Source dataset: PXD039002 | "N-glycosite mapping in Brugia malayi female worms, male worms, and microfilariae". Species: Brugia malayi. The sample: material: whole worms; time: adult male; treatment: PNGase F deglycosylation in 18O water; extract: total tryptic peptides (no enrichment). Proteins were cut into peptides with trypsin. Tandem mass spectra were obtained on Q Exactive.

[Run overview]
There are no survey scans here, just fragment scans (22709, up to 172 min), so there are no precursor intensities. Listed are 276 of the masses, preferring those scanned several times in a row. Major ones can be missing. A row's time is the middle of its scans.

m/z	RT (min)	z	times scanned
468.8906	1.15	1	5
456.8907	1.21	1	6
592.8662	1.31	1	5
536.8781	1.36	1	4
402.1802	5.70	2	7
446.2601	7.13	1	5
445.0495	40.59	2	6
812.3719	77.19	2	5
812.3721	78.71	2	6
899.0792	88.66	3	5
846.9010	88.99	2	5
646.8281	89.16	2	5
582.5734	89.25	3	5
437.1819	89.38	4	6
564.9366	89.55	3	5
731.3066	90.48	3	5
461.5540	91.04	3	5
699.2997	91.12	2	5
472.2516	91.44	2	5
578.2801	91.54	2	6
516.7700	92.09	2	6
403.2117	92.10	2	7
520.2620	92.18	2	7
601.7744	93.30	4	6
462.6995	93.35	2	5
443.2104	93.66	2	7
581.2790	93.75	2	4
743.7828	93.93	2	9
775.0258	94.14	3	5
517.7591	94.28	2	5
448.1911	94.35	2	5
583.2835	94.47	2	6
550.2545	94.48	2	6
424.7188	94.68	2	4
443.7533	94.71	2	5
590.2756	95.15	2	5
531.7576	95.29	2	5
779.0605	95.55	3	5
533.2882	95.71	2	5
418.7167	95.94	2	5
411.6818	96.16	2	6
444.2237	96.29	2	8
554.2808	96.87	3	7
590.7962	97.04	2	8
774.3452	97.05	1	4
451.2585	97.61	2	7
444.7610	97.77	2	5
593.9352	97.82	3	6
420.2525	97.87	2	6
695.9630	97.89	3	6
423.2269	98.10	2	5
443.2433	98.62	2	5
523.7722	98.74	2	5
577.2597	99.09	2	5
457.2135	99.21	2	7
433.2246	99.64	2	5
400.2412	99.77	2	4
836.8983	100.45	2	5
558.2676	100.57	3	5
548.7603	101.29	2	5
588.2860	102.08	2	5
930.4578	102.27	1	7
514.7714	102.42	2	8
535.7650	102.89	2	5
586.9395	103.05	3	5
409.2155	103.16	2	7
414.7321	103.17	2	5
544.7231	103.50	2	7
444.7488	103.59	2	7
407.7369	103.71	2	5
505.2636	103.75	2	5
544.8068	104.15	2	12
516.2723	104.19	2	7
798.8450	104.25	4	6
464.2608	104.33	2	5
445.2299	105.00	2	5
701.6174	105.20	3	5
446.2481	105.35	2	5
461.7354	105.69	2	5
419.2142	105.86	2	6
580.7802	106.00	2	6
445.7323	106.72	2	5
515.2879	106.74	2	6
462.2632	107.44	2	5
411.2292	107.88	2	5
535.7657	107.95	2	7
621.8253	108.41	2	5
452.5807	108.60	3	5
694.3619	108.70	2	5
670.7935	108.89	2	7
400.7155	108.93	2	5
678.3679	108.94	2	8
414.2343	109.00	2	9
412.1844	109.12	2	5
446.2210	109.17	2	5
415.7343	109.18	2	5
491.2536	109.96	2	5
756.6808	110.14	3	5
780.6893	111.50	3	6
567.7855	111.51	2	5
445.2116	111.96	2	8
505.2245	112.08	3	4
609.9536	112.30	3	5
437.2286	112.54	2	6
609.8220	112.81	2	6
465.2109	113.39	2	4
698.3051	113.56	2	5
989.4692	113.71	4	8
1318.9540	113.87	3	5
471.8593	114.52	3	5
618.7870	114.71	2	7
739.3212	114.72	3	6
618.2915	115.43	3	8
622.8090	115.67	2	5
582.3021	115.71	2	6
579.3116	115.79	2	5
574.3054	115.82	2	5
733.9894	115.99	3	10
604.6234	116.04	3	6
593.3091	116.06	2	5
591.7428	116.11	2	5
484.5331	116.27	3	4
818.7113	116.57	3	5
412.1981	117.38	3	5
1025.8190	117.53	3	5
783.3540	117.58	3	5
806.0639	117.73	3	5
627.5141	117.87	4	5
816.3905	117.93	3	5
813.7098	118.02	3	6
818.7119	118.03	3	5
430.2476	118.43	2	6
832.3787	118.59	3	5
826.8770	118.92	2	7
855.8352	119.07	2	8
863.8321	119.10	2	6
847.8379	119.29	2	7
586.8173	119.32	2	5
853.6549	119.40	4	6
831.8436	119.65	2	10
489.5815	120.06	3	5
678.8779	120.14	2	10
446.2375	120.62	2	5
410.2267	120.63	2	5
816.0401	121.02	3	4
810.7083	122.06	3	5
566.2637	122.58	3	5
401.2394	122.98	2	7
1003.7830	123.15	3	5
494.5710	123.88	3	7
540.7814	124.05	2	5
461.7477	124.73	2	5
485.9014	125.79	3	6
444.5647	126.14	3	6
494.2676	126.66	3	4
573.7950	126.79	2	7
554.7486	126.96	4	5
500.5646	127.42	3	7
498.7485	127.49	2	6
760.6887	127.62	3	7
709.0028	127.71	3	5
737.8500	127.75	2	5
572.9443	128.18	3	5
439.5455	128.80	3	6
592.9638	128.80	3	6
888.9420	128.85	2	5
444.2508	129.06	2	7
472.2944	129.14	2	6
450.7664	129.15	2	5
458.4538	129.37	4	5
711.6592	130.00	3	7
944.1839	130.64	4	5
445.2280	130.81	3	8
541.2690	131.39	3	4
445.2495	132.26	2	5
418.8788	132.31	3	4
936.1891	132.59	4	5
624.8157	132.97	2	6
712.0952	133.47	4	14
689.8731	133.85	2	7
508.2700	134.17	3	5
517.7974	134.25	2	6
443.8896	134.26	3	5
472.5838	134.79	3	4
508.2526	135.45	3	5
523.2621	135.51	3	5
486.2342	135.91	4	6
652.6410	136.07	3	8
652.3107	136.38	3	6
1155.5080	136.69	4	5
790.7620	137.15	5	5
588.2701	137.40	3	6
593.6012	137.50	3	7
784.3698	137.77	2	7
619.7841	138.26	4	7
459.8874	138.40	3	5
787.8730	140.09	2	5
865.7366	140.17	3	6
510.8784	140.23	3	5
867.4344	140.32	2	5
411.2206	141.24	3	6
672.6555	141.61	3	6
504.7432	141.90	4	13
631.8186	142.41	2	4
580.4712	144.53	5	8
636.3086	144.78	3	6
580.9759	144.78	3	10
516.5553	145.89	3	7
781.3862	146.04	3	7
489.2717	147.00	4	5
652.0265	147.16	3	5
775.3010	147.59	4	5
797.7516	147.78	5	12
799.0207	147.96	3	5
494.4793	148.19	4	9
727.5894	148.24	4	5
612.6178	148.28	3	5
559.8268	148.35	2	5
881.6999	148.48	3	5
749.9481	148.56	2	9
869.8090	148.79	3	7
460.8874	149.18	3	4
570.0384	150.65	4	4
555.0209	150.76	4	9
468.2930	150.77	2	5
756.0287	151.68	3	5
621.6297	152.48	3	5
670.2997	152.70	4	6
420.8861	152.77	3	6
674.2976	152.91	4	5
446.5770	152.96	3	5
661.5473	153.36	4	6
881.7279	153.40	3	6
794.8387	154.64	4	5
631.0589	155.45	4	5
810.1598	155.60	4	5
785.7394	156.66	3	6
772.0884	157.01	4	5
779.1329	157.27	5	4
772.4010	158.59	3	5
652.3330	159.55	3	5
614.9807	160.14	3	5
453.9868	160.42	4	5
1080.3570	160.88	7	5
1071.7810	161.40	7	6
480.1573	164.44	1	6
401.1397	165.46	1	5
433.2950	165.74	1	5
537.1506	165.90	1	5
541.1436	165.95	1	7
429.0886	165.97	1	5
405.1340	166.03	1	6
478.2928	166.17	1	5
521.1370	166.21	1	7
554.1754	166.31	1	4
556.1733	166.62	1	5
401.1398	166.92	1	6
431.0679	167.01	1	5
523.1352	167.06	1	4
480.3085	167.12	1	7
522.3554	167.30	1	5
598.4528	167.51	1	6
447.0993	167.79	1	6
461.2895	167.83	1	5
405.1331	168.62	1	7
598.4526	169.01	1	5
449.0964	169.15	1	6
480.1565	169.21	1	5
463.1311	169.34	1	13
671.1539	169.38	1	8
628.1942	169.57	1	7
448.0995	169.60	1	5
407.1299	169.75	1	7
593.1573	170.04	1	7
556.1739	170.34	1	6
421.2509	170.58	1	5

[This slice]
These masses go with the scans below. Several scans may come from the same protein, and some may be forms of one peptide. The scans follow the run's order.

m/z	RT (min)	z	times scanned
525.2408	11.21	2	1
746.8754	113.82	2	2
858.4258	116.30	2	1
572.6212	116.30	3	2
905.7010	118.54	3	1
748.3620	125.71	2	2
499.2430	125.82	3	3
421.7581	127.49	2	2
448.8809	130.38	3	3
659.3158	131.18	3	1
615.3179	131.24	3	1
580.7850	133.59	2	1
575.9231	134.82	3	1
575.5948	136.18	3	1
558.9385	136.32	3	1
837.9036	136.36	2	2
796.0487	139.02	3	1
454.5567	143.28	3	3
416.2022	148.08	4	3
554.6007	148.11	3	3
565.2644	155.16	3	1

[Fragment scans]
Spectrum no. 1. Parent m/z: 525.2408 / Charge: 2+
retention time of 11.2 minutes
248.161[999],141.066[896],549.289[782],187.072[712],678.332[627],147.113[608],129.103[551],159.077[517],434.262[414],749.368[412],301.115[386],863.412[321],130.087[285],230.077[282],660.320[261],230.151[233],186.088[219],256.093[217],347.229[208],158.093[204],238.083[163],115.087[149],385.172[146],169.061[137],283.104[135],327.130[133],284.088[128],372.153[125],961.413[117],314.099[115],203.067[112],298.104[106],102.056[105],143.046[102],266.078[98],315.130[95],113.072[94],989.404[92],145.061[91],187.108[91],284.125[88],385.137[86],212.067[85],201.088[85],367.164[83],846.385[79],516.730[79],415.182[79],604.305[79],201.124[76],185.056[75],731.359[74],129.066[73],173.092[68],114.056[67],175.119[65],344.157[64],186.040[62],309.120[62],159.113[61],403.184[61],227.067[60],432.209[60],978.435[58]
First choice: ADNAEN[Deamidated]SVTK
Match confidence: almost certain
Source protein: Myosin heavy chain B (MHC B), putative (Bm3307, A0A4E9FJB5)
What each peak is:
* 102.056 = imm(E)
* 129.103 = y1-H2O
* 130.087 = y1-NH3
* 147.113 = y1
* 158.093 = internal NA-CO
* 159.077 = a2
* 159.113 = internal SV-CO
* 169.061 = b2-H2O
* 173.092 = internal AE-CO
* 185.056 = internal N[Deamidated]S-H2O
* 186.088 = internal NA
* 187.072 = b2
* 187.108 = internal SV
* 201.088 = internal AE
* 201.124 = internal VT
* 203.067 = internal N[Deamidated]S
* 230.077 = internal DN
* 230.151 = y2-H2O
* 248.161 = y2
* 283.104 = b3-H2O
* 284.088 = b3-NH3
* 301.115 = b3
* 315.130 = internal NAE
* 344.157 = a4
* 347.229 = y3
* 372.153 = b4
* 403.184 = internal N[Deamidated]SVT
* 432.209 = y8 2+
* 434.262 = y4
* 516.730 = p-NH3 2+
* 549.289 = y5
* 660.320 = y6-H2O
* 678.332 = y6
* 731.359 = y7-H2O
* 749.368 = y7
* 846.385 = y8-NH3
* 863.412 = y8
* 961.413 = y9-NH3
* 978.435 = y9

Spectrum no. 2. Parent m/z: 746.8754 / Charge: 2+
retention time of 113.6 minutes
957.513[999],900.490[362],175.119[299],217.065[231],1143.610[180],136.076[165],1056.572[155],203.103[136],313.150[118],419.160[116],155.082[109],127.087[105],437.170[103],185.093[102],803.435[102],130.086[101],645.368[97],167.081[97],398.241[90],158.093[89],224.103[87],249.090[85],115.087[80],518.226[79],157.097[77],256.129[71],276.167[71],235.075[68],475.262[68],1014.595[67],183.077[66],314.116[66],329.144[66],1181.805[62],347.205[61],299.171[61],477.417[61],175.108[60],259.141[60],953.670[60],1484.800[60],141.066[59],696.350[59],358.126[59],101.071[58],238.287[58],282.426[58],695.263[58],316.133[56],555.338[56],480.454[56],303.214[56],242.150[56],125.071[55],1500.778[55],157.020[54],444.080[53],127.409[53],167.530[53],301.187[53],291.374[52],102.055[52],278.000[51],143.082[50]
First choice: TTM[Oxidation]SVGPGTGLQATR
Match confidence: almost certain
Source protein: Myosin heavy chain B (MHC B), putative (Bm3307, A0A4E9FJB5)
What each peak is:
* 101.071 = imm(Q)
* 127.087 = internal GP-CO
* 155.082 = internal GP
* 157.097 = internal VG
* 158.093 = y1-NH3
* 175.108 = a2
* 175.119 = y1
* 185.093 = b2-H2O
* 203.103 = b2
* 217.065 = internal M[Oxidation]S-H2O
* 235.075 = internal M[Oxidation]S
* 242.150 = internal LQ
* 249.090 = internal TM[Oxidation]
* 256.129 = internal PGT
* 259.141 = y2-NH3
* 276.167 = y2
* 299.171 = internal GLQ
* 313.150 = internal GPGT
* 347.205 = y3
* 419.160 = b4-H2O
* 437.170 = b4
* 475.262 = y4
* 518.226 = b5-H2O
* 645.368 = y6
* 696.350 = y14 2+
* 803.435 = y8
* 900.490 = y9
* 957.513 = y10
* 1056.572 = y11
* 1143.610 = y12

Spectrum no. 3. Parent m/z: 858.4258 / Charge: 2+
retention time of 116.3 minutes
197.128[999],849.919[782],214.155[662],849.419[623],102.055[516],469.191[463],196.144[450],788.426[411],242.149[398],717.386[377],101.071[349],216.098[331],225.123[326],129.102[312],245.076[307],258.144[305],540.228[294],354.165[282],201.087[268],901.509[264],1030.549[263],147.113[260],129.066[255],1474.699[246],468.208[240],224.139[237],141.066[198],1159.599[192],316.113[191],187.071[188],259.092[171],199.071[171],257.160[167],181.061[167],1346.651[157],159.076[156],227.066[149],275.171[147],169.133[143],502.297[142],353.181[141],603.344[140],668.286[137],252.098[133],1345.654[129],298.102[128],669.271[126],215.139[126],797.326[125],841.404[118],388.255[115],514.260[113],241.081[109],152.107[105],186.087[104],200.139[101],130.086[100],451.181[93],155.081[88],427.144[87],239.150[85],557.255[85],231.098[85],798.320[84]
First choice: QLEDAEELANTNLQK
Match confidence: almost certain
Source protein: Myosin heavy chain B (MHC B), putative (Bm3307, A0A4E9FJB5)
What each peak is:
* 101.071 = a1
* 102.055 = imm(E)
* 129.102 = y1-H2O
* 130.086 = y1-NH3
* 147.113 = y1
* 159.076 = internal DA-CO
* 186.087 = internal AN
* 187.071 = internal DA
* 201.087 = internal AE
* 214.155 = a2
* 216.098 = internal NT
* 224.139 = b2-H2O
* 225.123 = b2-NH3
* 227.066 = internal ED-H2O
* 231.098 = internal EE-CO
* 241.081 = internal EE-H2O
* 242.149 = b2
* 245.076 = internal ED
* 257.160 = y2-H2O
* 258.144 = y2-NH3
* 259.092 = internal EE
* 275.171 = y2
* 298.102 = internal EDA-H2O
* 316.113 = internal EDA
* 353.181 = b3-H2O
* 354.165 = b3-NH3
* 388.255 = y3
* 468.208 = b4-H2O
* 469.191 = b4-NH3
* 502.297 = y4
* 540.228 = b5-NH3
* 557.255 = b5
* 603.344 = y5
* 668.286 = b6-H2O
* 669.271 = b6-NH3
* 717.386 = y6
* 788.426 = y7
* 797.326 = b7-H2O
* 798.320 = b7-NH3
* 849.419 = p-H2O 2+
* 849.919 = p-NH3 2+
* 901.509 = y8
* 1030.549 = y9
* 1159.599 = y10
* 1345.654 = y12
* 1346.651 = y12 isotope
* 1474.699 = y13

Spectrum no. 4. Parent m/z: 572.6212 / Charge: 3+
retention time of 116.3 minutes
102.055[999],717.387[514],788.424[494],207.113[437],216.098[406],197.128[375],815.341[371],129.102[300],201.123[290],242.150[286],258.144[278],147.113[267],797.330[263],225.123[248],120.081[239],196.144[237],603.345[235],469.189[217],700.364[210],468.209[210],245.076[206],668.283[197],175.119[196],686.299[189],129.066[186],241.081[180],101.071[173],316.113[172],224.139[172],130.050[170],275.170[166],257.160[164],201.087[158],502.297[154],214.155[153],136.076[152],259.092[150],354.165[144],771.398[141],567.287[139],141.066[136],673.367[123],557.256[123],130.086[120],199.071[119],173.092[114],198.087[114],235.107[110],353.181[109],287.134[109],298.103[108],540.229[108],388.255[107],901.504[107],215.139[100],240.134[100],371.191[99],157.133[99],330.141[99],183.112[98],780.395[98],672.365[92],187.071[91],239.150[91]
Same neutral mass as scan 3, in a different charge state and at about the same time. Recurring here: that scan's y1, y2, y3, y4, y5, y6, y7 and y8.
First choice: QLEDAEELANTNLQK
Match confidence: almost certain
Source protein: Myosin heavy chain B (MHC B), putative (Bm3307, A0A4E9FJB5)
What each peak is:
* 101.071 = a1
* 102.055 = imm(E)
* 129.102 = y1-H2O
* 130.086 = y1-NH3
* 147.113 = y1
* 173.092 = internal AE-CO
* 187.071 = internal DA
* 198.087 = internal NT-H2O
* 201.087 = internal AE
* 214.155 = a2
* 216.098 = internal NT
* 224.139 = b2-H2O
* 225.123 = b2-NH3
* 241.081 = internal EE-H2O
* 242.150 = b2
* 245.076 = internal ED
* 257.160 = y2-H2O
* 258.144 = y2-NH3
* 259.092 = internal EE
* 275.170 = y2
* 287.134 = internal ANT
* 298.103 = internal EDA-H2O
* 316.113 = internal EDA
* 330.141 = internal NTN
* 353.181 = b3-H2O
* 354.165 = b3-NH3
* 371.191 = b3
* 388.255 = y3
* 468.209 = b4-H2O
* 469.189 = b4-NH3
* 502.297 = y4
* 540.229 = b5-NH3
* 557.256 = b5
* 603.345 = y5
* 668.283 = b6-H2O
* 686.299 = b6
* 700.364 = y6-NH3
* 717.387 = y6
* 771.398 = y7-NH3
* 788.424 = y7
* 797.330 = b7-H2O
* 815.341 = b7
* 901.504 = y8

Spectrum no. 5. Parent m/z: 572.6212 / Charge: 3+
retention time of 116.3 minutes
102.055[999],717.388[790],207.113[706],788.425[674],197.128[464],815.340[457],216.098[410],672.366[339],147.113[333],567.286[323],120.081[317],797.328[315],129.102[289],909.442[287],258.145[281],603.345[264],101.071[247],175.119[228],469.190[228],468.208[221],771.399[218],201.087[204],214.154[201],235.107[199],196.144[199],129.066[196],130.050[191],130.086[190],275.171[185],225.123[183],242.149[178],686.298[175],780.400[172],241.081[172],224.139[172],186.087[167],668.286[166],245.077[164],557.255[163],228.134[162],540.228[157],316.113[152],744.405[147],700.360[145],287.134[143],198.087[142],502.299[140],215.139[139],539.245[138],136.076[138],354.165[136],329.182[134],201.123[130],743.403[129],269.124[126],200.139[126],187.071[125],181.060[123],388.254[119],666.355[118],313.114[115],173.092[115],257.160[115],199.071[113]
The same precursor as scan 4 and at about the same time. Shared peaks include scan 4's b7, y1, y2, y3, y4, y5, y6 and y7.
First choice: QLEDAEELANTNLQK
Match confidence: almost certain
Source protein: Myosin heavy chain B (MHC B), putative (Bm3307, A0A4E9FJB5)
What each peak is:
* 101.071 = a1
* 102.055 = imm(E)
* 129.102 = y1-H2O
* 130.086 = y1-NH3
* 147.113 = y1
* 173.092 = internal AE-CO
* 186.087 = internal AN
* 187.071 = internal DA
* 198.087 = internal NT-H2O
* 200.139 = internal NL-CO
* 201.087 = internal AE
* 214.154 = a2
* 216.098 = internal NT
* 224.139 = b2-H2O
* 225.123 = b2-NH3
* 228.134 = internal NL
* 242.149 = b2
* 245.077 = internal ED
* 257.160 = y2-H2O
* 258.145 = y2-NH3
* 269.124 = internal ANT-H2O
* 275.171 = y2
* 287.134 = internal ANT
* 316.113 = internal EDA
* 329.182 = internal TNL
* 354.165 = b3-NH3
* 388.254 = y3
* 468.208 = b4-H2O
* 469.190 = b4-NH3
* 502.299 = y4
* 539.245 = b5-H2O
* 540.228 = b5-NH3
* 557.255 = b5
* 603.345 = y5
* 668.286 = b6-H2O
* 686.298 = b6
* 700.360 = y6-NH3
* 717.388 = y6
* 771.399 = y7-NH3
* 788.425 = y7
* 797.328 = b7-H2O
* 815.340 = b7

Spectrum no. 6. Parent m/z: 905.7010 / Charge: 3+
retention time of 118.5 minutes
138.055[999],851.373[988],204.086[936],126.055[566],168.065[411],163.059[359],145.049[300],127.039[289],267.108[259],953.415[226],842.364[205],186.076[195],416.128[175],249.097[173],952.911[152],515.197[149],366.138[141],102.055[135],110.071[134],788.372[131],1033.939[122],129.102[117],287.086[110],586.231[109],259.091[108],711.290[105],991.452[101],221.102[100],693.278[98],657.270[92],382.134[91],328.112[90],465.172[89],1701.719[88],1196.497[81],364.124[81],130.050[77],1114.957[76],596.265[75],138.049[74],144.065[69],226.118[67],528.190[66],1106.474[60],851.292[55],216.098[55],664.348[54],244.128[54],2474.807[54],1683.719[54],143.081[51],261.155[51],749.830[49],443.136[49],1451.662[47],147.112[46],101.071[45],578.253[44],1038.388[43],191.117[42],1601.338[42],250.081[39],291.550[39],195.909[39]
First choice: EHDTLDPDDSLN[Glycan:HexNAc2Hex5]K
Match confidence: highly likely
Source protein: Transthyretin-like family protein (Bm829, A0A4E9F302)
What each peak is:
* 102.055 = a1
* 110.071 = imm(H)
* 129.102 = y1-H2O
* 138.055 = ox HexNAc fragment
* 144.065 = ox HexNAc fragment
* 147.112 = y1
* 168.065 = ox HexNAc-2H2O
* 186.076 = ox HexNAc-H2O
* 204.086 = ox HexNAc
* 244.128 = y2-NH3
* 249.097 = b2-H2O
* 261.155 = y2
* 267.108 = b2
* 328.112 = internal DPD
* 364.124 = b3-H2O
* 366.138 = ox HexHexNAc
* 382.134 = b3
* 443.136 = internal DPDD
* 465.172 = b4-H2O
* 528.190 = ox Hex2HexNAc
* 578.253 = b5-H2O
* 596.265 = b5
* 693.278 = b6-H2O
* 711.290 = b6
* 749.830 = Y0 2+
* 788.372 = y7
* 851.373 = Y1 2+
* 952.911 = Y2 2+
* 953.415 = Y2 2+ isotope
* 1033.939 = Y3 2+
* 1038.388 = b9
* 1114.957 = Y4 2+

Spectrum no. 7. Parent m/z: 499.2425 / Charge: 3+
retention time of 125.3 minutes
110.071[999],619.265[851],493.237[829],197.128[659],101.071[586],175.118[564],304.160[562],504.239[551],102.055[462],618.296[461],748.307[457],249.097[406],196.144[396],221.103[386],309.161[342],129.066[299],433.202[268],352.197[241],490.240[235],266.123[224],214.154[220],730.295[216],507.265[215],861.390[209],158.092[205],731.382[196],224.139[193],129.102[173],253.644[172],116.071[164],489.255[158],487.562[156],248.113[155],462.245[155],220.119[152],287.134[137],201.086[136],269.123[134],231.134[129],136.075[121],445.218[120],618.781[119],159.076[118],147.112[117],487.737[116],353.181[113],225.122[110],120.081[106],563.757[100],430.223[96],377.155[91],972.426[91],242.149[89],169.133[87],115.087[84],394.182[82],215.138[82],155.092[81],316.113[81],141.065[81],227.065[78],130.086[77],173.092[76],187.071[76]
First choice: QIQHQLEDAEER
Match confidence: almost certain
Source protein: Myosin heavy chain B (MHC B), putative (Bm3307, A0A4E9FJB5)
What each peak is:
* 101.071 = a1
* 102.055 = imm(E)
* 110.071 = imm(H)
* 158.092 = y1-NH3
* 159.076 = internal DA-CO
* 173.092 = internal AE-CO
* 175.118 = y1
* 187.071 = internal DA
* 201.086 = internal AE
* 214.154 = a2
* 224.139 = b2-H2O
* 225.122 = b2-NH3
* 242.149 = b2
* 266.123 = internal QH
* 287.134 = y2-NH3
* 304.160 = y2
* 309.161 = b5-H2O 2+
* 316.113 = internal EDA
* 352.197 = b3-H2O
* 353.181 = b3-NH3
* 394.182 = internal QHQ
* 430.223 = b7-H2O 2+
* 433.202 = y3
* 487.737 = b8-H2O 2+
* 489.255 = b4-H2O
* 490.240 = b4-NH3
* 493.237 = p-H2O 3+
* 504.239 = y4
* 507.265 = b4
* 563.757 = y9 2+
* 618.296 = b5-NH3
* 618.781 = y10-H2O 2+
* 619.265 = y5
* 730.295 = y6-H2O
* 731.382 = b6-NH3
* 748.307 = y6
* 861.390 = y7
* 972.426 = y8-NH3

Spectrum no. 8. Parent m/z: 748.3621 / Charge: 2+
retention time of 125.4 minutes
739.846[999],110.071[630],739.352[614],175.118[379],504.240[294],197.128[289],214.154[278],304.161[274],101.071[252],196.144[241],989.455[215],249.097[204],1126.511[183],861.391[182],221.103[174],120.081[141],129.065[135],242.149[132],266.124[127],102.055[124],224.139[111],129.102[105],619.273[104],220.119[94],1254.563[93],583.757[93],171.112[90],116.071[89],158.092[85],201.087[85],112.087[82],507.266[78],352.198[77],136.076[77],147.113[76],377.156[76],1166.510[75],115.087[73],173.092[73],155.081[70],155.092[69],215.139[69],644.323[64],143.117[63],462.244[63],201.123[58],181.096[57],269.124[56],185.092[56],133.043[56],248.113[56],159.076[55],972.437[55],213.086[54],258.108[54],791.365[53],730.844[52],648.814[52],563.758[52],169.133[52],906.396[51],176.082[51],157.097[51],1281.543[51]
Same neutral mass as scan 7, in a different charge state and at about the same time. The peaks in common include scan 7's b2, b4, y1, y2, y4, y5, y7 and y9 2+.
First choice: QIQHQLEDAEER
Match confidence: almost certain
Source protein: Myosin heavy chain B (MHC B), putative (Bm3307, A0A4E9FJB5)
What each peak is:
* 101.071 = a1
* 102.055 = imm(E)
* 110.071 = imm(H)
* 112.087 = imm(R-NH3)
* 158.092 = y1-NH3
* 173.092 = internal AE-CO
* 175.118 = y1
* 201.087 = internal AE
* 214.154 = a2
* 224.139 = b2-H2O
* 242.149 = b2
* 266.124 = internal QH
* 304.161 = y2
* 352.198 = b3-H2O
* 504.240 = y4
* 507.266 = b4
* 563.758 = y9 2+
* 619.273 = y5
* 739.352 = p-H2O 2+
* 739.846 = p-NH3 2+
* 861.391 = y7
* 989.455 = y8
* 1126.511 = y9
* 1254.563 = y10

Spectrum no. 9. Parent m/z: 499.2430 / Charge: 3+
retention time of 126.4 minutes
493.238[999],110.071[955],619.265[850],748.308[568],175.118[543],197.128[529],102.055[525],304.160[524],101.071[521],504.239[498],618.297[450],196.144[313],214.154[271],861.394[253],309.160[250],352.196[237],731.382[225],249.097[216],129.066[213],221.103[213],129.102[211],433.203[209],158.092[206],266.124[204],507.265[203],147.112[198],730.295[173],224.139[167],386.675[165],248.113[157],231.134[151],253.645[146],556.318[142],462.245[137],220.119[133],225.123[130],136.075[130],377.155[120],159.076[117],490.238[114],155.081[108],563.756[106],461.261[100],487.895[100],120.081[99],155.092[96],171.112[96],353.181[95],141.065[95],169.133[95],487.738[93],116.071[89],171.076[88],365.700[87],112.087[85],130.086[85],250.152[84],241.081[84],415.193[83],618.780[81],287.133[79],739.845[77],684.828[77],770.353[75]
Same precursor as scan 7. The peaks in common include scan 7's y1, y2, y3, y4, y5, y6, y7 and y9 2+.
First choice: QIQHQLEDAEER
Match confidence: almost certain
Source protein: Myosin heavy chain B (MHC B), putative (Bm3307, A0A4E9FJB5)
What each peak is:
* 101.071 = a1
* 102.055 = imm(E)
* 110.071 = imm(H)
* 112.087 = imm(R-NH3)
* 158.092 = y1-NH3
* 175.118 = y1
* 214.154 = a2
* 224.139 = b2-H2O
* 225.123 = b2-NH3
* 266.124 = internal QH
* 287.133 = y2-NH3
* 304.160 = y2
* 309.160 = b5-H2O 2+
* 352.196 = b3-H2O
* 353.181 = b3-NH3
* 365.700 = b6-H2O 2+
* 415.193 = y3-H2O
* 433.203 = y3
* 487.738 = b8-H2O 2+
* 490.238 = b4-NH3
* 493.238 = p-H2O 3+
* 504.239 = y4
* 507.265 = b4
* 563.756 = y9 2+
* 618.297 = b5-NH3
* 618.780 = y10-H2O 2+
* 619.265 = y5
* 730.295 = y6-H2O
* 731.382 = b6-NH3
* 748.308 = y6
* 861.394 = y7

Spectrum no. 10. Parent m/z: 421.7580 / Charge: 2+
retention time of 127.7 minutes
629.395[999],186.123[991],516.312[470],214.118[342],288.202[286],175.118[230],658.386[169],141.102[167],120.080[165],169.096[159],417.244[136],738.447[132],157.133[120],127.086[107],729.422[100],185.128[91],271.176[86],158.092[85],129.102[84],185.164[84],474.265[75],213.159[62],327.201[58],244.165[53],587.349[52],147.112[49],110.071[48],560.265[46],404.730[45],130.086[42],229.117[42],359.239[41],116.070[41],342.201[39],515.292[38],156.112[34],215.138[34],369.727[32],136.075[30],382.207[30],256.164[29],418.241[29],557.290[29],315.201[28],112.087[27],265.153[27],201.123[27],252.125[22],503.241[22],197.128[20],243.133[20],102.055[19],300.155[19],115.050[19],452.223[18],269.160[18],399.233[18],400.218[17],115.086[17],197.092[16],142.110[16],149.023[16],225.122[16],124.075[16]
First choice: NVIVELR
Match confidence: almost certain
Source protein: Transthyretin-like family protein (Bm829, A0A4E9F302)
What each peak is:
* 102.055 = imm(E)
* 112.087 = imm(R-NH3)
* 158.092 = y1-NH3
* 175.118 = y1
* 185.164 = internal VI-CO
* 186.123 = a2
* 197.092 = b2-NH3
* 201.123 = internal VE-CO
* 213.159 = internal VI
* 214.118 = b2
* 215.138 = internal EL-CO
* 225.122 = internal EL-H2O
* 229.117 = internal VE
* 243.133 = internal EL
* 271.176 = y2-NH3
* 288.202 = y2
* 315.201 = y5 2+
* 327.201 = b3
* 342.201 = internal IVE
* 399.233 = y3-H2O
* 400.218 = y3-NH3
* 417.244 = y3
* 516.312 = y4
* 629.395 = y5

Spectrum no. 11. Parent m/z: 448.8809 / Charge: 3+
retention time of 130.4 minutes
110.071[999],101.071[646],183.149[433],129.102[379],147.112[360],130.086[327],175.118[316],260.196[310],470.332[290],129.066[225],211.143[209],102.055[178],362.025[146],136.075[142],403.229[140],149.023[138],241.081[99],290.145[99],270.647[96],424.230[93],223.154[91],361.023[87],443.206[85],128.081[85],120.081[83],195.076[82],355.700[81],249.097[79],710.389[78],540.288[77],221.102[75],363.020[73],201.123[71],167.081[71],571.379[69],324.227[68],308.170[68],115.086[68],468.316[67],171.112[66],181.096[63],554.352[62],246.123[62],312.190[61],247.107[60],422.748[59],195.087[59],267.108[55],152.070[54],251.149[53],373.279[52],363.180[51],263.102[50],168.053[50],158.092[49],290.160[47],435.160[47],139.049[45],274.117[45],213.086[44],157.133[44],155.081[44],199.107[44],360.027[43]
First choice: [Gln->pyro-Glu]-QEQEHGLHIDR
Match confidence: almost certain
Source protein: Myosin heavy chain B (MHC B), putative (Bm3307, A0A4E9FJB5)
What each peak is:
* 101.071 = imm(Q)
* 102.055 = imm(E)
* 110.071 = imm(H)
* 158.092 = y1-NH3
* 175.118 = y1
* 213.086 = a2
* 241.081 = b2
* 270.647 = y4 2+
* 290.145 = y2
* 308.170 = internal HGL
* 355.700 = y6 2+
* 403.229 = y3
* 424.230 = y7 2+
* 443.206 = p-NH3 3+
* 540.288 = y4
* 710.389 = y6

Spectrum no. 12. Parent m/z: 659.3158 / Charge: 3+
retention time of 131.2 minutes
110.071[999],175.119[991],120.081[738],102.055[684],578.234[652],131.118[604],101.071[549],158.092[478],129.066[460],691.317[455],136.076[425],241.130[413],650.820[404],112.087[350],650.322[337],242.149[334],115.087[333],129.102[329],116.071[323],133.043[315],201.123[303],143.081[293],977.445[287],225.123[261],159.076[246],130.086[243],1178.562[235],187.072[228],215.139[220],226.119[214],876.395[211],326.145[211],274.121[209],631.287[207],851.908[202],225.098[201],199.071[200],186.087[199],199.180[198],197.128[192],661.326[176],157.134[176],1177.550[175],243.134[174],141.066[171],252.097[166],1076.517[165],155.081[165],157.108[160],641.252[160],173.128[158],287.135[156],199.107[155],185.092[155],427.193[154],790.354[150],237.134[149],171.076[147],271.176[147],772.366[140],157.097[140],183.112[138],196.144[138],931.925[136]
First choice: IC[Carbamidomethyl]TTSHVTVTGQLGC[Carbamidomethyl]GER
Match confidence: almost certain
Source protein: Transthyretin-like family protein (Bm829, A0A4E9F302)
What each peak is:
* 101.071 = imm(Q)
* 102.055 = imm(E)
* 110.071 = imm(H)
* 112.087 = imm(R-NH3)
* 133.043 = imm(C(cam))
* 157.108 = y1-H2O
* 158.092 = y1-NH3
* 175.119 = y1
* 274.121 = b2
* 287.135 = y2-NH3
* 326.145 = internal TSH
* 427.193 = internal TTSH
* 578.234 = y5
* 691.317 = y6
* 851.908 = y16 2+
* 876.395 = y8
* 931.925 = y17 2+
* 977.445 = y9
* 1076.517 = y10
* 1177.550 = y11
* 1178.562 = y11 isotope

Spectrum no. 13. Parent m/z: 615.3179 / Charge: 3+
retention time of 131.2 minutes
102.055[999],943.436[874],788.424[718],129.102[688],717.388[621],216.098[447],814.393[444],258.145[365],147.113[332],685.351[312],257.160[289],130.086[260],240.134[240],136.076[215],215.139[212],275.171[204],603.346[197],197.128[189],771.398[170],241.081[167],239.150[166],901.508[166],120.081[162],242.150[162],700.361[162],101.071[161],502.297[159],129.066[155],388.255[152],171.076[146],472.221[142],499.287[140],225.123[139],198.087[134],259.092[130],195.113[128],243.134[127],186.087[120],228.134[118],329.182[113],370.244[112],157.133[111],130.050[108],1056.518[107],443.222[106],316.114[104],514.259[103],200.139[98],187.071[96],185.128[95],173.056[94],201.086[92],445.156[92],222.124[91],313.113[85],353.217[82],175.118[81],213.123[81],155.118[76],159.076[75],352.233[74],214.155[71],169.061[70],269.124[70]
Against scan 4, the neutral mass is about 128.09 Da heavier. Shared peaks include that scan's y1, y2, y3, y4, y5, y6, y7 and y8. Moved by the same mass: scan 4's b2 to 370.244 (b3 here), b3 to 499.287 (b4 here), b5 to 685.351 (b6 here), b6 to 814.393 (b7 here), b7 to 943.436 (b8 here).
First choice: KQLEDAEELANTNLQK
Match confidence: almost certain
Source protein: Myosin heavy chain B (MHC B), putative (Bm3307, A0A4E9FJB5)
What each peak is:
* 101.071 = imm(Q)
* 102.055 = imm(E)
* 120.081 = b2-H2O 2+
* 129.102 = y1-H2O
* 130.086 = y1-NH3
* 147.113 = y1
* 157.133 = internal LA-CO
* 159.076 = internal DA-CO
* 185.128 = internal LA
* 186.087 = internal AN
* 187.071 = internal DA
* 198.087 = internal NT-H2O
* 200.139 = internal NL-CO
* 201.086 = internal AE
* 214.155 = internal QL-CO
* 215.139 = internal LE-CO
* 216.098 = internal NT
* 225.123 = internal LE-H2O
* 228.134 = internal NL
* 239.150 = b2-H2O
* 240.134 = b2-NH3
* 241.081 = internal EE-H2O
* 242.150 = internal QL
* 243.134 = internal LE
* 257.160 = b2
* 258.145 = y2-NH3
* 259.092 = internal EE
* 275.171 = y2
* 316.114 = internal EDA
* 329.182 = internal TNL
* 352.233 = b3-H2O
* 353.217 = b3-NH3
* 370.244 = b3
* 388.255 = y3
* 443.222 = internal NTNL
* 445.156 = internal EDAE
* 472.221 = b8 2+
* 499.287 = b4
* 502.297 = y4
* 603.346 = y5
* 685.351 = b6
* 700.361 = y6-NH3
* 717.388 = y6
* 771.398 = y7-NH3
* 788.424 = y7
* 814.393 = b7
* 901.508 = y8
* 943.436 = b8
* 1056.518 = b9

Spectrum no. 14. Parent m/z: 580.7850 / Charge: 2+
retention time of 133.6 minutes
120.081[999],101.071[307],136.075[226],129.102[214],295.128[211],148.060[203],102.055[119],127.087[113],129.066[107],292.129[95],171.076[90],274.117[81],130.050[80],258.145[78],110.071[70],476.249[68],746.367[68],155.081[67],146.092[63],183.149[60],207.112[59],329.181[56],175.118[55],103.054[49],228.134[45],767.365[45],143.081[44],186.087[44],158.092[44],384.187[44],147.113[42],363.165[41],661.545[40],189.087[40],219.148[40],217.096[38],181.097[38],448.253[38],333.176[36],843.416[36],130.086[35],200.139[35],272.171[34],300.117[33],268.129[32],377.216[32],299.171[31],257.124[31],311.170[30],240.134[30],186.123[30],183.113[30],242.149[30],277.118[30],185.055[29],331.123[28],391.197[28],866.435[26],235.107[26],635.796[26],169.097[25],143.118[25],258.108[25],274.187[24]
First choice: FSGLAYQVFE
Match confidence: almost certain
Source protein: Bm7191 (Bm7191, A0A0I9NBN2)
What each peak is:
* 101.071 = imm(Q)
* 102.055 = imm(E)
* 120.081 = imm(F)
* 130.050 = y1-H2O
* 136.075 = imm(Y)
* 148.060 = y1
* 200.139 = internal QV-CO
* 207.112 = a2
* 217.096 = b2-H2O
* 228.134 = internal QV
* 235.107 = b2
* 240.134 = internal SGL-H2O
* 242.149 = internal GLA
* 258.145 = internal SGL
* 274.117 = b3-H2O
* 277.118 = y2-H2O
* 292.129 = b3
* 295.128 = y2
* 329.181 = internal SGLA
* 363.165 = internal AYQ
* 391.197 = internal YQV
* 448.253 = a5
* 476.249 = b5
* 767.365 = b7
* 866.435 = b8

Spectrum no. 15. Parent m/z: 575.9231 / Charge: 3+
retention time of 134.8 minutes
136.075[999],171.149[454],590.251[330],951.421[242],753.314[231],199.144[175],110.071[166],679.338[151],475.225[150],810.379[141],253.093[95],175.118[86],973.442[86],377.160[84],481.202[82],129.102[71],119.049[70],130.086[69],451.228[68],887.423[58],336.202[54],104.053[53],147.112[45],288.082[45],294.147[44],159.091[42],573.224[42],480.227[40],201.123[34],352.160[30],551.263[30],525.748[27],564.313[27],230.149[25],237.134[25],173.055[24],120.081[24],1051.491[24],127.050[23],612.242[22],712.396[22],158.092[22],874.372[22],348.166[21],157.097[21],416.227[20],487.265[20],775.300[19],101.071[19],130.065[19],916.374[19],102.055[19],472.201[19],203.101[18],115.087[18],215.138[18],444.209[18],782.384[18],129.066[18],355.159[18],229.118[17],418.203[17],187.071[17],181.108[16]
First choice: VVHDIDMYYN[Deamidated]GNER
Match confidence: almost certain
Source protein: Bm7191 (Bm7191, A0A0I9NBN2)
What each peak is:
* 102.055 = imm(E)
* 104.053 = imm(M)
* 110.071 = imm(H)
* 136.075 = imm(Y)
* 158.092 = y1-NH3
* 171.149 = a2
* 173.055 = internal N[Deamidated]G
* 175.118 = y1
* 199.144 = b2
* 201.123 = internal DI-CO
* 229.118 = internal DI
* 237.134 = internal VH
* 253.093 = internal HD
* 336.202 = b3
* 352.160 = internal VHD
* 377.160 = y6 2+
* 418.203 = y3
* 451.228 = b4
* 475.225 = y4
* 481.202 = internal HDID
* 564.313 = b5
* 573.224 = y5-NH3
* 590.251 = y5
* 679.338 = b6
* 753.314 = y6
* 782.384 = a7
* 810.379 = b7
* 916.374 = y7
* 973.442 = b8

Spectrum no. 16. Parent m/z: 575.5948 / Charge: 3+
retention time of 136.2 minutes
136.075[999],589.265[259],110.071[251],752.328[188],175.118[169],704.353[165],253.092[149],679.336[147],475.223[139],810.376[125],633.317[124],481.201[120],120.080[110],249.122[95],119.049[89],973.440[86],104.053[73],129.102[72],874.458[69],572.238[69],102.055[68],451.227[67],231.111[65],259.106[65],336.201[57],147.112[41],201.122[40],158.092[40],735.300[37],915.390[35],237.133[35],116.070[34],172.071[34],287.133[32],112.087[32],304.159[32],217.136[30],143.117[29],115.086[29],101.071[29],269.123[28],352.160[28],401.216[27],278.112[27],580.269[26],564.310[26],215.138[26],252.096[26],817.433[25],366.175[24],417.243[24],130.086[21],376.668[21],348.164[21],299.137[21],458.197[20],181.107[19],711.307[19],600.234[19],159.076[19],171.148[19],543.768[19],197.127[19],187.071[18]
Relative to scan 15, the neutral mass is about 0.98 Da lighter. Shared peaks include that scan's b3, b4, b5, b6, b7, b8, y1 and y4. Moved by the same mass, divided by the ion's charge: scan 15's y5 to 589.265, y6 to 752.328, y6 2+ to 376.668, y7 to 915.390.
First choice: VVHDIDMYYNGNER
Match confidence: almost certain
Source protein: Bm7191 (Bm7191, A0A0I9NBN2)
What each peak is:
* 102.055 = imm(E)
* 104.053 = imm(M)
* 110.071 = imm(H)
* 112.087 = imm(R-NH3)
* 136.075 = imm(Y)
* 158.092 = y1-NH3
* 171.148 = a2
* 172.071 = internal NG
* 175.118 = y1
* 237.133 = internal VH
* 253.092 = internal HD
* 278.112 = internal YN
* 287.133 = y2-NH3
* 304.159 = y2
* 336.201 = b3
* 352.160 = internal VHD
* 366.175 = internal HDI
* 376.668 = y6 2+
* 451.227 = b4
* 458.197 = y7 2+
* 475.223 = y4
* 481.201 = internal HDID
* 564.310 = b5
* 572.238 = y5-NH3
* 589.265 = y5
* 679.336 = b6
* 711.307 = b12 2+
* 735.300 = y6-NH3
* 752.328 = y6
* 810.376 = b7
* 915.390 = y7
* 973.440 = b8

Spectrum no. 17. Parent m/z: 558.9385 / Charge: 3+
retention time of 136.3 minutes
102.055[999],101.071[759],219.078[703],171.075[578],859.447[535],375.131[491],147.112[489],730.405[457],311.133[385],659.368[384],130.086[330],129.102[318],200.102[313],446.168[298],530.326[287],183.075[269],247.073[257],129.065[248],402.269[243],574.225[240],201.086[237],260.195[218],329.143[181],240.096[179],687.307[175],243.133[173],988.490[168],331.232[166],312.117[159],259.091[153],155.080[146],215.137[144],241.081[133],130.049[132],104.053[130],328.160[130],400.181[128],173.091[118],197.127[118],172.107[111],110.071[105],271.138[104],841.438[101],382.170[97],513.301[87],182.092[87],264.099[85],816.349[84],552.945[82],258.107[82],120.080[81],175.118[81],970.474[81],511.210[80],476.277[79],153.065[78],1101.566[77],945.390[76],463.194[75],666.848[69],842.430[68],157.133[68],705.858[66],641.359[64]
First choice: DMQAQLEEAEQAALK
Match confidence: almost certain
Source protein: Myosin heavy chain B (MHC B), putative (Bm3307, A0A4E9FJB5)
What each peak is:
* 101.071 = imm(Q)
* 102.055 = imm(E)
* 104.053 = imm(M)
* 129.102 = y1-H2O
* 130.086 = y1-NH3
* 147.112 = y1
* 172.107 = internal QA-CO
* 173.091 = internal EA-CO
* 183.075 = internal EA-H2O
* 200.102 = internal QA
* 201.086 = internal EA
* 215.137 = internal LE-CO
* 219.078 = a2
* 240.096 = internal EQ-H2O
* 241.081 = internal EE-H2O
* 243.133 = internal LE
* 247.073 = b2
* 258.107 = internal EQ
* 259.091 = internal EE
* 260.195 = y2
* 271.138 = internal QAA
* 311.133 = internal AEQ-H2O
* 328.160 = internal QAQ
* 329.143 = internal AEQ
* 331.232 = y3
* 375.131 = b3
* 400.181 = internal AEQA
* 402.269 = y4
* 446.168 = b4
* 513.301 = y5-NH3
* 530.326 = y5
* 574.225 = b5
* 641.359 = y6-H2O
* 659.368 = y6
* 687.307 = b6
* 705.858 = y13-H2O 2+
* 730.405 = y7
* 816.349 = b7
* 841.438 = y8-H2O
* 859.447 = y8
* 945.390 = b8
* 970.474 = y9-H2O
* 988.490 = y9
* 1101.566 = y10

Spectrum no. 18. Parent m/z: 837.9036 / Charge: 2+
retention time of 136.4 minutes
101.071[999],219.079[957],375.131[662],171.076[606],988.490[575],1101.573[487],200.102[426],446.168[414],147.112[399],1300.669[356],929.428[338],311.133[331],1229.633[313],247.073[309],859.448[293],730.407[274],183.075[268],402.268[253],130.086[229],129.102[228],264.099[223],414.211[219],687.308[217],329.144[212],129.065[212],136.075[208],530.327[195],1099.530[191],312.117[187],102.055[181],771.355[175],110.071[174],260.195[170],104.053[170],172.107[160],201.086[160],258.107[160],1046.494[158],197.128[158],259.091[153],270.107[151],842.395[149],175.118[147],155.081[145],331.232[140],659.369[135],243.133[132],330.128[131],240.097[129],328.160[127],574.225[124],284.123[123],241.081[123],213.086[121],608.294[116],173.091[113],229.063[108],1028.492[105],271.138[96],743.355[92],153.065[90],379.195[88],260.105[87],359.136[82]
Same neutral mass as scan 17, in a different charge state and at about the same time. Recurring here: scan 17's y3, y4, y5, y6, y7, y8, y9 and y10.
First choice: DMQAQLEEAEQAALK
Match confidence: almost certain
Source protein: Myosin heavy chain B (MHC B), putative (Bm3307, A0A4E9FJB5)
What each peak is:
* 101.071 = imm(Q)
* 102.055 = imm(E)
* 104.053 = imm(M)
* 129.102 = y1-H2O
* 130.086 = y1-NH3
* 147.112 = y1
* 172.107 = internal QA-CO
* 173.091 = internal EA-CO
* 183.075 = internal EA-H2O
* 200.102 = internal QA
* 201.086 = internal EA
* 219.079 = a2
* 229.063 = b2-H2O
* 240.097 = internal EQ-H2O
* 241.081 = internal EE-H2O
* 243.133 = internal LE
* 247.073 = b2
* 258.107 = internal EQ
* 259.091 = internal EE
* 260.105 = internal MQ
* 260.195 = y2
* 271.138 = internal QAA
* 311.133 = internal AEQ-H2O
* 312.117 = internal EEA-H2O
* 328.160 = internal QAQ
* 329.144 = internal AEQ
* 330.128 = internal EEA
* 331.232 = y3
* 375.131 = b3
* 402.268 = y4
* 446.168 = b4
* 530.327 = y5
* 574.225 = b5
* 659.369 = y6
* 687.308 = b6
* 730.407 = y7
* 859.448 = y8
* 988.490 = y9
* 1101.573 = y10
* 1229.633 = y11
* 1300.669 = y12

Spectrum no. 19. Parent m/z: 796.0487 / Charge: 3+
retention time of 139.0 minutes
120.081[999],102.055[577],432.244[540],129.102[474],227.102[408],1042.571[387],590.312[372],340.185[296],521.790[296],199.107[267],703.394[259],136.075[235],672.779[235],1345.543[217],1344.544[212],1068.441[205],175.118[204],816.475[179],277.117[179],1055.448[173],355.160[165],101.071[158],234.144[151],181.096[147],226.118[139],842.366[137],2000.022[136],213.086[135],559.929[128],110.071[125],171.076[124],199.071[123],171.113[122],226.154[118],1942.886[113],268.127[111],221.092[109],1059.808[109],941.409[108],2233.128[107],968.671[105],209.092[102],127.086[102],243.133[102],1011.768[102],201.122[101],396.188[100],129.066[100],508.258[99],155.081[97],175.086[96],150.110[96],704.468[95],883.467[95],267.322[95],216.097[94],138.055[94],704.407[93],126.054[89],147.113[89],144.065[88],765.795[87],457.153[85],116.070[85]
First choice: KPQEPDDEEFEPELISAPTSK
Match confidence: highly likely
Source protein: I-connectin, putative (Bm3817, A0A4E9F108)
What each peak is:
* 101.071 = imm(Q)
* 102.055 = imm(E)
* 120.081 = imm(F)
* 129.102 = y1-H2O
* 147.113 = y1
* 226.154 = b2
* 234.144 = y2
* 340.185 = internal PEL
* 355.160 = internal PQE
* 432.244 = y4
* 457.153 = internal EPDD
* 521.790 = y10 2+
* 590.312 = y6
* 672.779 = b11 2+
* 703.394 = y7
* 816.475 = y8
* 842.366 = b14 2+
* 1042.571 = y10
* 1068.441 = b9
* 1344.544 = b11
* 1345.543 = b11 isotope

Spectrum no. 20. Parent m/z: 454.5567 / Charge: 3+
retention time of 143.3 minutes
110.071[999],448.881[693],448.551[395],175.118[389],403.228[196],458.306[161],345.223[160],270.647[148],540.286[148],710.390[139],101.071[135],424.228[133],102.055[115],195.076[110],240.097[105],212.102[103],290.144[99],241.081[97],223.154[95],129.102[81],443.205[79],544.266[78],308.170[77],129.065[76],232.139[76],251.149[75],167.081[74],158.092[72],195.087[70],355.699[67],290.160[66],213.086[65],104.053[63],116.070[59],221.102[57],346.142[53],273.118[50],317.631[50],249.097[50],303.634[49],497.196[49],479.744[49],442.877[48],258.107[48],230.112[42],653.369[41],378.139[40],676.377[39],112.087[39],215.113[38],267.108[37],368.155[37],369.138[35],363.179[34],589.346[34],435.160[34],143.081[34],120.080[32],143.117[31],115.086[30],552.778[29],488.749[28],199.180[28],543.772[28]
Relative to scan 11, the neutral mass is about 17.03 Da heavier. Shared peaks include scan 11's y1, y2, y3, y4, y4 2+, y6, y6 2+ and y7 2+. Moved by the same mass: scan 11's b2 to 258.107.
First choice: QEQEHGLHIDR
Match confidence: almost certain
Source protein: Myosin heavy chain B (MHC B), putative (Bm3307, A0A4E9FJB5)
What each peak is:
* 101.071 = a1
* 102.055 = imm(E)
* 110.071 = imm(H)
* 112.087 = imm(R-NH3)
* 158.092 = y1-NH3
* 175.118 = y1
* 195.087 = internal HG
* 223.154 = internal LH-CO
* 230.112 = a2
* 240.097 = b2-H2O
* 241.081 = b2-NH3
* 249.097 = internal EH-H2O
* 251.149 = internal LH
* 258.107 = b2
* 267.108 = internal EH
* 270.647 = y4 2+
* 273.118 = y2-NH3
* 290.144 = y2
* 308.170 = internal HGL
* 317.631 = b5-H2O 2+
* 346.142 = b6-H2O 2+
* 355.699 = y6 2+
* 368.155 = b3-H2O
* 369.138 = b3-NH3
* 403.228 = y3
* 424.228 = y7 2+
* 448.551 = p-H2O 3+
* 448.881 = p-NH3 3+
* 479.744 = y8-H2O 2+
* 488.749 = y8 2+
* 497.196 = b4-H2O
* 540.286 = y4
* 543.772 = y9-H2O 2+
* 544.266 = y9-NH3 2+
* 552.778 = y9 2+
* 653.369 = y5
* 710.390 = y6

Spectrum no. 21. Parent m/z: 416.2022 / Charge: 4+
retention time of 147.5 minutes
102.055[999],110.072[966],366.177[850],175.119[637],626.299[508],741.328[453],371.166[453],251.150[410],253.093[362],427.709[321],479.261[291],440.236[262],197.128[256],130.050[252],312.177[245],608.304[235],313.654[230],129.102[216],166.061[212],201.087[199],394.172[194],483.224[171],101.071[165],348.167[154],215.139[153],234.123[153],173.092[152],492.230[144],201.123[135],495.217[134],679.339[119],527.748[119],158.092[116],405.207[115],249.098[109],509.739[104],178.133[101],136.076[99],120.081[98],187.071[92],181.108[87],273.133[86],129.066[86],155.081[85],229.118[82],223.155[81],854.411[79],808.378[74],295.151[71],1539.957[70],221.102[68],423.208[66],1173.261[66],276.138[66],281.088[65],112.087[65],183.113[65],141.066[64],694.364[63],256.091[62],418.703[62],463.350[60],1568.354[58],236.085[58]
First choice: IHDLEAELDGEQHR
Match confidence: almost certain
Source protein: Myosin heavy chain B (MHC B), putative (Bm3307, A0A4E9FJB5)
What each peak is:
* 101.071 = imm(Q)
* 102.055 = imm(E)
* 110.072 = imm(H)
* 112.087 = imm(R-NH3)
* 158.092 = y1-NH3
* 173.092 = internal EA-CO
* 175.119 = y1
* 187.071 = internal GE
* 201.087 = internal EA
* 201.123 = internal DL-CO
* 223.155 = a2
* 229.118 = internal DL
* 251.150 = b2
* 253.093 = internal HD
* 276.138 = y4-H2O 2+
* 295.151 = y2-NH3
* 312.177 = y2
* 313.654 = y5 2+
* 348.167 = b3-H2O
* 366.177 = b3
* 371.166 = y6 2+
* 418.703 = y7-H2O 2+
* 423.208 = y3-NH3
* 427.709 = y7 2+
* 440.236 = y3
* 479.261 = b4
* 483.224 = y8-H2O 2+
* 492.230 = y8 2+
* 495.217 = internal HDLE
* 527.748 = y9 2+
* 608.304 = b5
* 626.299 = y5
* 679.339 = b6
* 741.328 = y6
* 808.378 = b7
* 854.411 = y7

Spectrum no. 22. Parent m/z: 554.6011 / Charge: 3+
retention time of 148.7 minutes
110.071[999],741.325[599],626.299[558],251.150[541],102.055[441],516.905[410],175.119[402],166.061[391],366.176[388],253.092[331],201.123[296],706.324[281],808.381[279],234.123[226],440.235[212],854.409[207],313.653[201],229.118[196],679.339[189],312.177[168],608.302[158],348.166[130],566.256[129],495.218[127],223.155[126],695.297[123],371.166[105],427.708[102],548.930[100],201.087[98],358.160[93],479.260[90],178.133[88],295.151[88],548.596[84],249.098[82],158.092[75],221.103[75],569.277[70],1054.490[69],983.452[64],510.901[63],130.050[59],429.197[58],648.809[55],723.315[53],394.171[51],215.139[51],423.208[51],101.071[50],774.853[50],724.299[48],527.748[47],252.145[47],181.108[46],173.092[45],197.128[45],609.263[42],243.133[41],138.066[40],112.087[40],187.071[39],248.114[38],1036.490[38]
Same neutral mass as scan 21, in a different charge state. Recurring here: that scan's y3, y5, y5 2+, y6, y6 2+, y7, y7 2+ and y9 2+.
First choice: IHDLEAELDGEQHR
Match confidence: almost certain
Source protein: Myosin heavy chain B (MHC B), putative (Bm3307, A0A4E9FJB5)
What each peak is:
* 101.071 = imm(Q)
* 102.055 = imm(E)
* 110.071 = imm(H)
* 112.087 = imm(R-NH3)
* 158.092 = y1-NH3
* 173.092 = internal EA-CO
* 175.119 = y1
* 187.071 = internal GE
* 201.087 = internal EA
* 201.123 = internal DL-CO
* 215.139 = internal LE-CO
* 223.155 = a2
* 229.118 = internal DL
* 243.133 = internal LE
* 251.150 = b2
* 253.092 = internal HD
* 295.151 = y2-NH3
* 312.177 = y2
* 313.653 = y5 2+
* 348.166 = b3-H2O
* 358.160 = internal DLE
* 366.176 = b3
* 371.166 = y6 2+
* 423.208 = y3-NH3
* 427.708 = y7 2+
* 429.197 = internal DLEA
* 440.235 = y3
* 479.260 = b4
* 495.218 = internal HDLE
* 516.905 = y13 3+
* 527.748 = y9 2+
* 548.596 = p-H2O 3+
* 548.930 = p-H2O 3+ isotope
* 569.277 = y4
* 608.302 = b5
* 626.299 = y5
* 648.809 = y11 2+
* 679.339 = b6
* 706.324 = y12 2+
* 723.315 = y6-H2O
* 724.299 = y6-NH3
* 741.325 = y6
* 774.853 = y13 2+
* 808.381 = b7
* 854.409 = y7
* 983.452 = y8
* 1036.490 = b9
* 1054.490 = y9

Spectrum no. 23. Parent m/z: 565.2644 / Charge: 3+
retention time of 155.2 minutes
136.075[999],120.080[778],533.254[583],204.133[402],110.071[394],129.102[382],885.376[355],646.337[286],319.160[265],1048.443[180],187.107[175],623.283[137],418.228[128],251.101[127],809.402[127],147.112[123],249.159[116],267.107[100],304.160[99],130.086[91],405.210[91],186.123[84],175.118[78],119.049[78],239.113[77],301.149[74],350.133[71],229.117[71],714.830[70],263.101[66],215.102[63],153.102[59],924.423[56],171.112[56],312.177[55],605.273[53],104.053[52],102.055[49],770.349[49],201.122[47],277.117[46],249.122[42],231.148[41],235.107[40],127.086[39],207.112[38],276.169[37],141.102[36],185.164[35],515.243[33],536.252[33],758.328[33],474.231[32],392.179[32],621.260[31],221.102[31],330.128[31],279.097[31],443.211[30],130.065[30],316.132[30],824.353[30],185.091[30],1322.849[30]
First choice: KFEMSFDYIDVDGK
Match confidence: almost certain
Source protein: Bm7191 (Bm7191, A0A0I9NBN2)
What each peak is:
* 102.055 = imm(E)
* 104.053 = imm(M)
* 120.080 = imm(F)
* 129.102 = y1-H2O
* 130.086 = y1-NH3
* 136.075 = imm(Y)
* 147.112 = y1
* 186.123 = y2-H2O
* 187.107 = y2-NH3
* 201.122 = internal ID-CO
* 204.133 = y2
* 207.112 = internal SF-CO
* 215.102 = internal DV
* 229.117 = internal ID
* 235.107 = internal SF
* 249.122 = internal FE-CO
* 251.101 = internal DY-CO
* 263.101 = internal FD
* 276.169 = b2
* 277.117 = internal FE
* 279.097 = internal DY
* 301.149 = y3-H2O
* 319.160 = y3
* 330.128 = internal DVD
* 350.133 = internal SFD
* 392.179 = internal DYI
* 405.210 = b3
* 418.228 = y4
* 443.211 = internal IDVD
* 515.243 = y5-H2O
* 533.254 = y5
* 536.252 = b4
* 605.273 = b5-H2O
* 623.283 = b5
* 646.337 = y6
* 770.349 = b6
* 809.402 = y7
* 885.376 = b7
* 924.423 = y8
* 1048.443 = b8

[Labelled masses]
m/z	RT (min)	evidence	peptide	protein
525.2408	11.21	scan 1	ADNAEN[Deamidated]SVTK	Myosin heavy chain B (MHC B), putative (A0A4E9FJB5)
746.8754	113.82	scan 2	TTM[Oxidation]SVGPGTGLQATR	Myosin heavy chain B (MHC B), putative (A0A4E9FJB5)
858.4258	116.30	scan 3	QLEDAEELANTNLQK	Myosin heavy chain B (MHC B), putative (A0A4E9FJB5)
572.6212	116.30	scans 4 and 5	QLEDAEELANTNLQK	Myosin heavy chain B (MHC B), putative (A0A4E9FJB5)
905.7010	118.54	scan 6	EHDTLDPDDSLN[Glycan:HexNAc2Hex5]K	Bm829
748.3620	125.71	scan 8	QIQHQLEDAEER	Myosin heavy chain B (MHC B), putative (A0A4E9FJB5)
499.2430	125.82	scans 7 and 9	QIQHQLEDAEER	Myosin heavy chain B (MHC B), putative (A0A4E9FJB5)
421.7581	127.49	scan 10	NVIVELR	Bm829
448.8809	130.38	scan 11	[Gln->pyro-Glu]-QEQEHGLHIDR	Myosin heavy chain B (MHC B), putative (A0A4E9FJB5)
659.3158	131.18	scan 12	IC[Carbamidomethyl]TTSHVTVTGQLGC[Carbamidomethyl]GER	Bm829
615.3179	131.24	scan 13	KQLEDAEELANTNLQK	Myosin heavy chain B (MHC B), putative (A0A4E9FJB5)
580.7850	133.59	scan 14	FSGLAYQVFE	Bm7191 (A0A0I9NBN2)
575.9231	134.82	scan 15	VVHDIDMYYN[Deamidated]GNER	Bm7191 (A0A0I9NBN2)
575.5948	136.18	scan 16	VVHDIDMYYNGNER	Bm7191 (A0A0I9NBN2)
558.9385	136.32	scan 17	DMQAQLEEAEQAALK	Myosin heavy chain B (MHC B), putative (A0A4E9FJB5)
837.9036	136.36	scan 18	DMQAQLEEAEQAALK	Myosin heavy chain B (MHC B), putative (A0A4E9FJB5)
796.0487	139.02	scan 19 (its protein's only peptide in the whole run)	KPQEPDDEEFEPELISAPTSK	I-connectin, putative (A0A4E9F108) (rests on one peptide)
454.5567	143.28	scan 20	QEQEHGLHIDR	Myosin heavy chain B (MHC B), putative (A0A4E9FJB5)
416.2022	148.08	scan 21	IHDLEAELDGEQHR	Myosin heavy chain B (MHC B), putative (A0A4E9FJB5)
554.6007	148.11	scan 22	IHDLEAELDGEQHR	Myosin heavy chain B (MHC B), putative (A0A4E9FJB5)
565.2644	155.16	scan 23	KFEMSFDYIDVDGK	Bm7191 (A0A0I9NBN2)

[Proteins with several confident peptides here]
- Scans 1, 2, 3, 4, 5, 7, 8, 9, 11, 13, 17, 18, 20, 21 and 22: 8 peptides of Myosin heavy chain B (MHC B), putative (Bm3307, A0A4E9FJB5). These scans cover residues 1785-1795, 1806-1820, 1833-1846, 1894-1909, 1912-1933 and 1940-1954 of its 1970 residues.
- Scans 6, 10 and 12: 3 peptides of Transthyretin-like family protein (Bm829, A0A4E9F302). These scans cover residues 21-38 and 42-61 of its 137 residues.
- Scans 14, 15, 16 and 23: 3 peptides of Bm7191 (Bm7191, A0A0I9NBN2). These scans cover residues 251-278 and 632-641 of its 641 residues.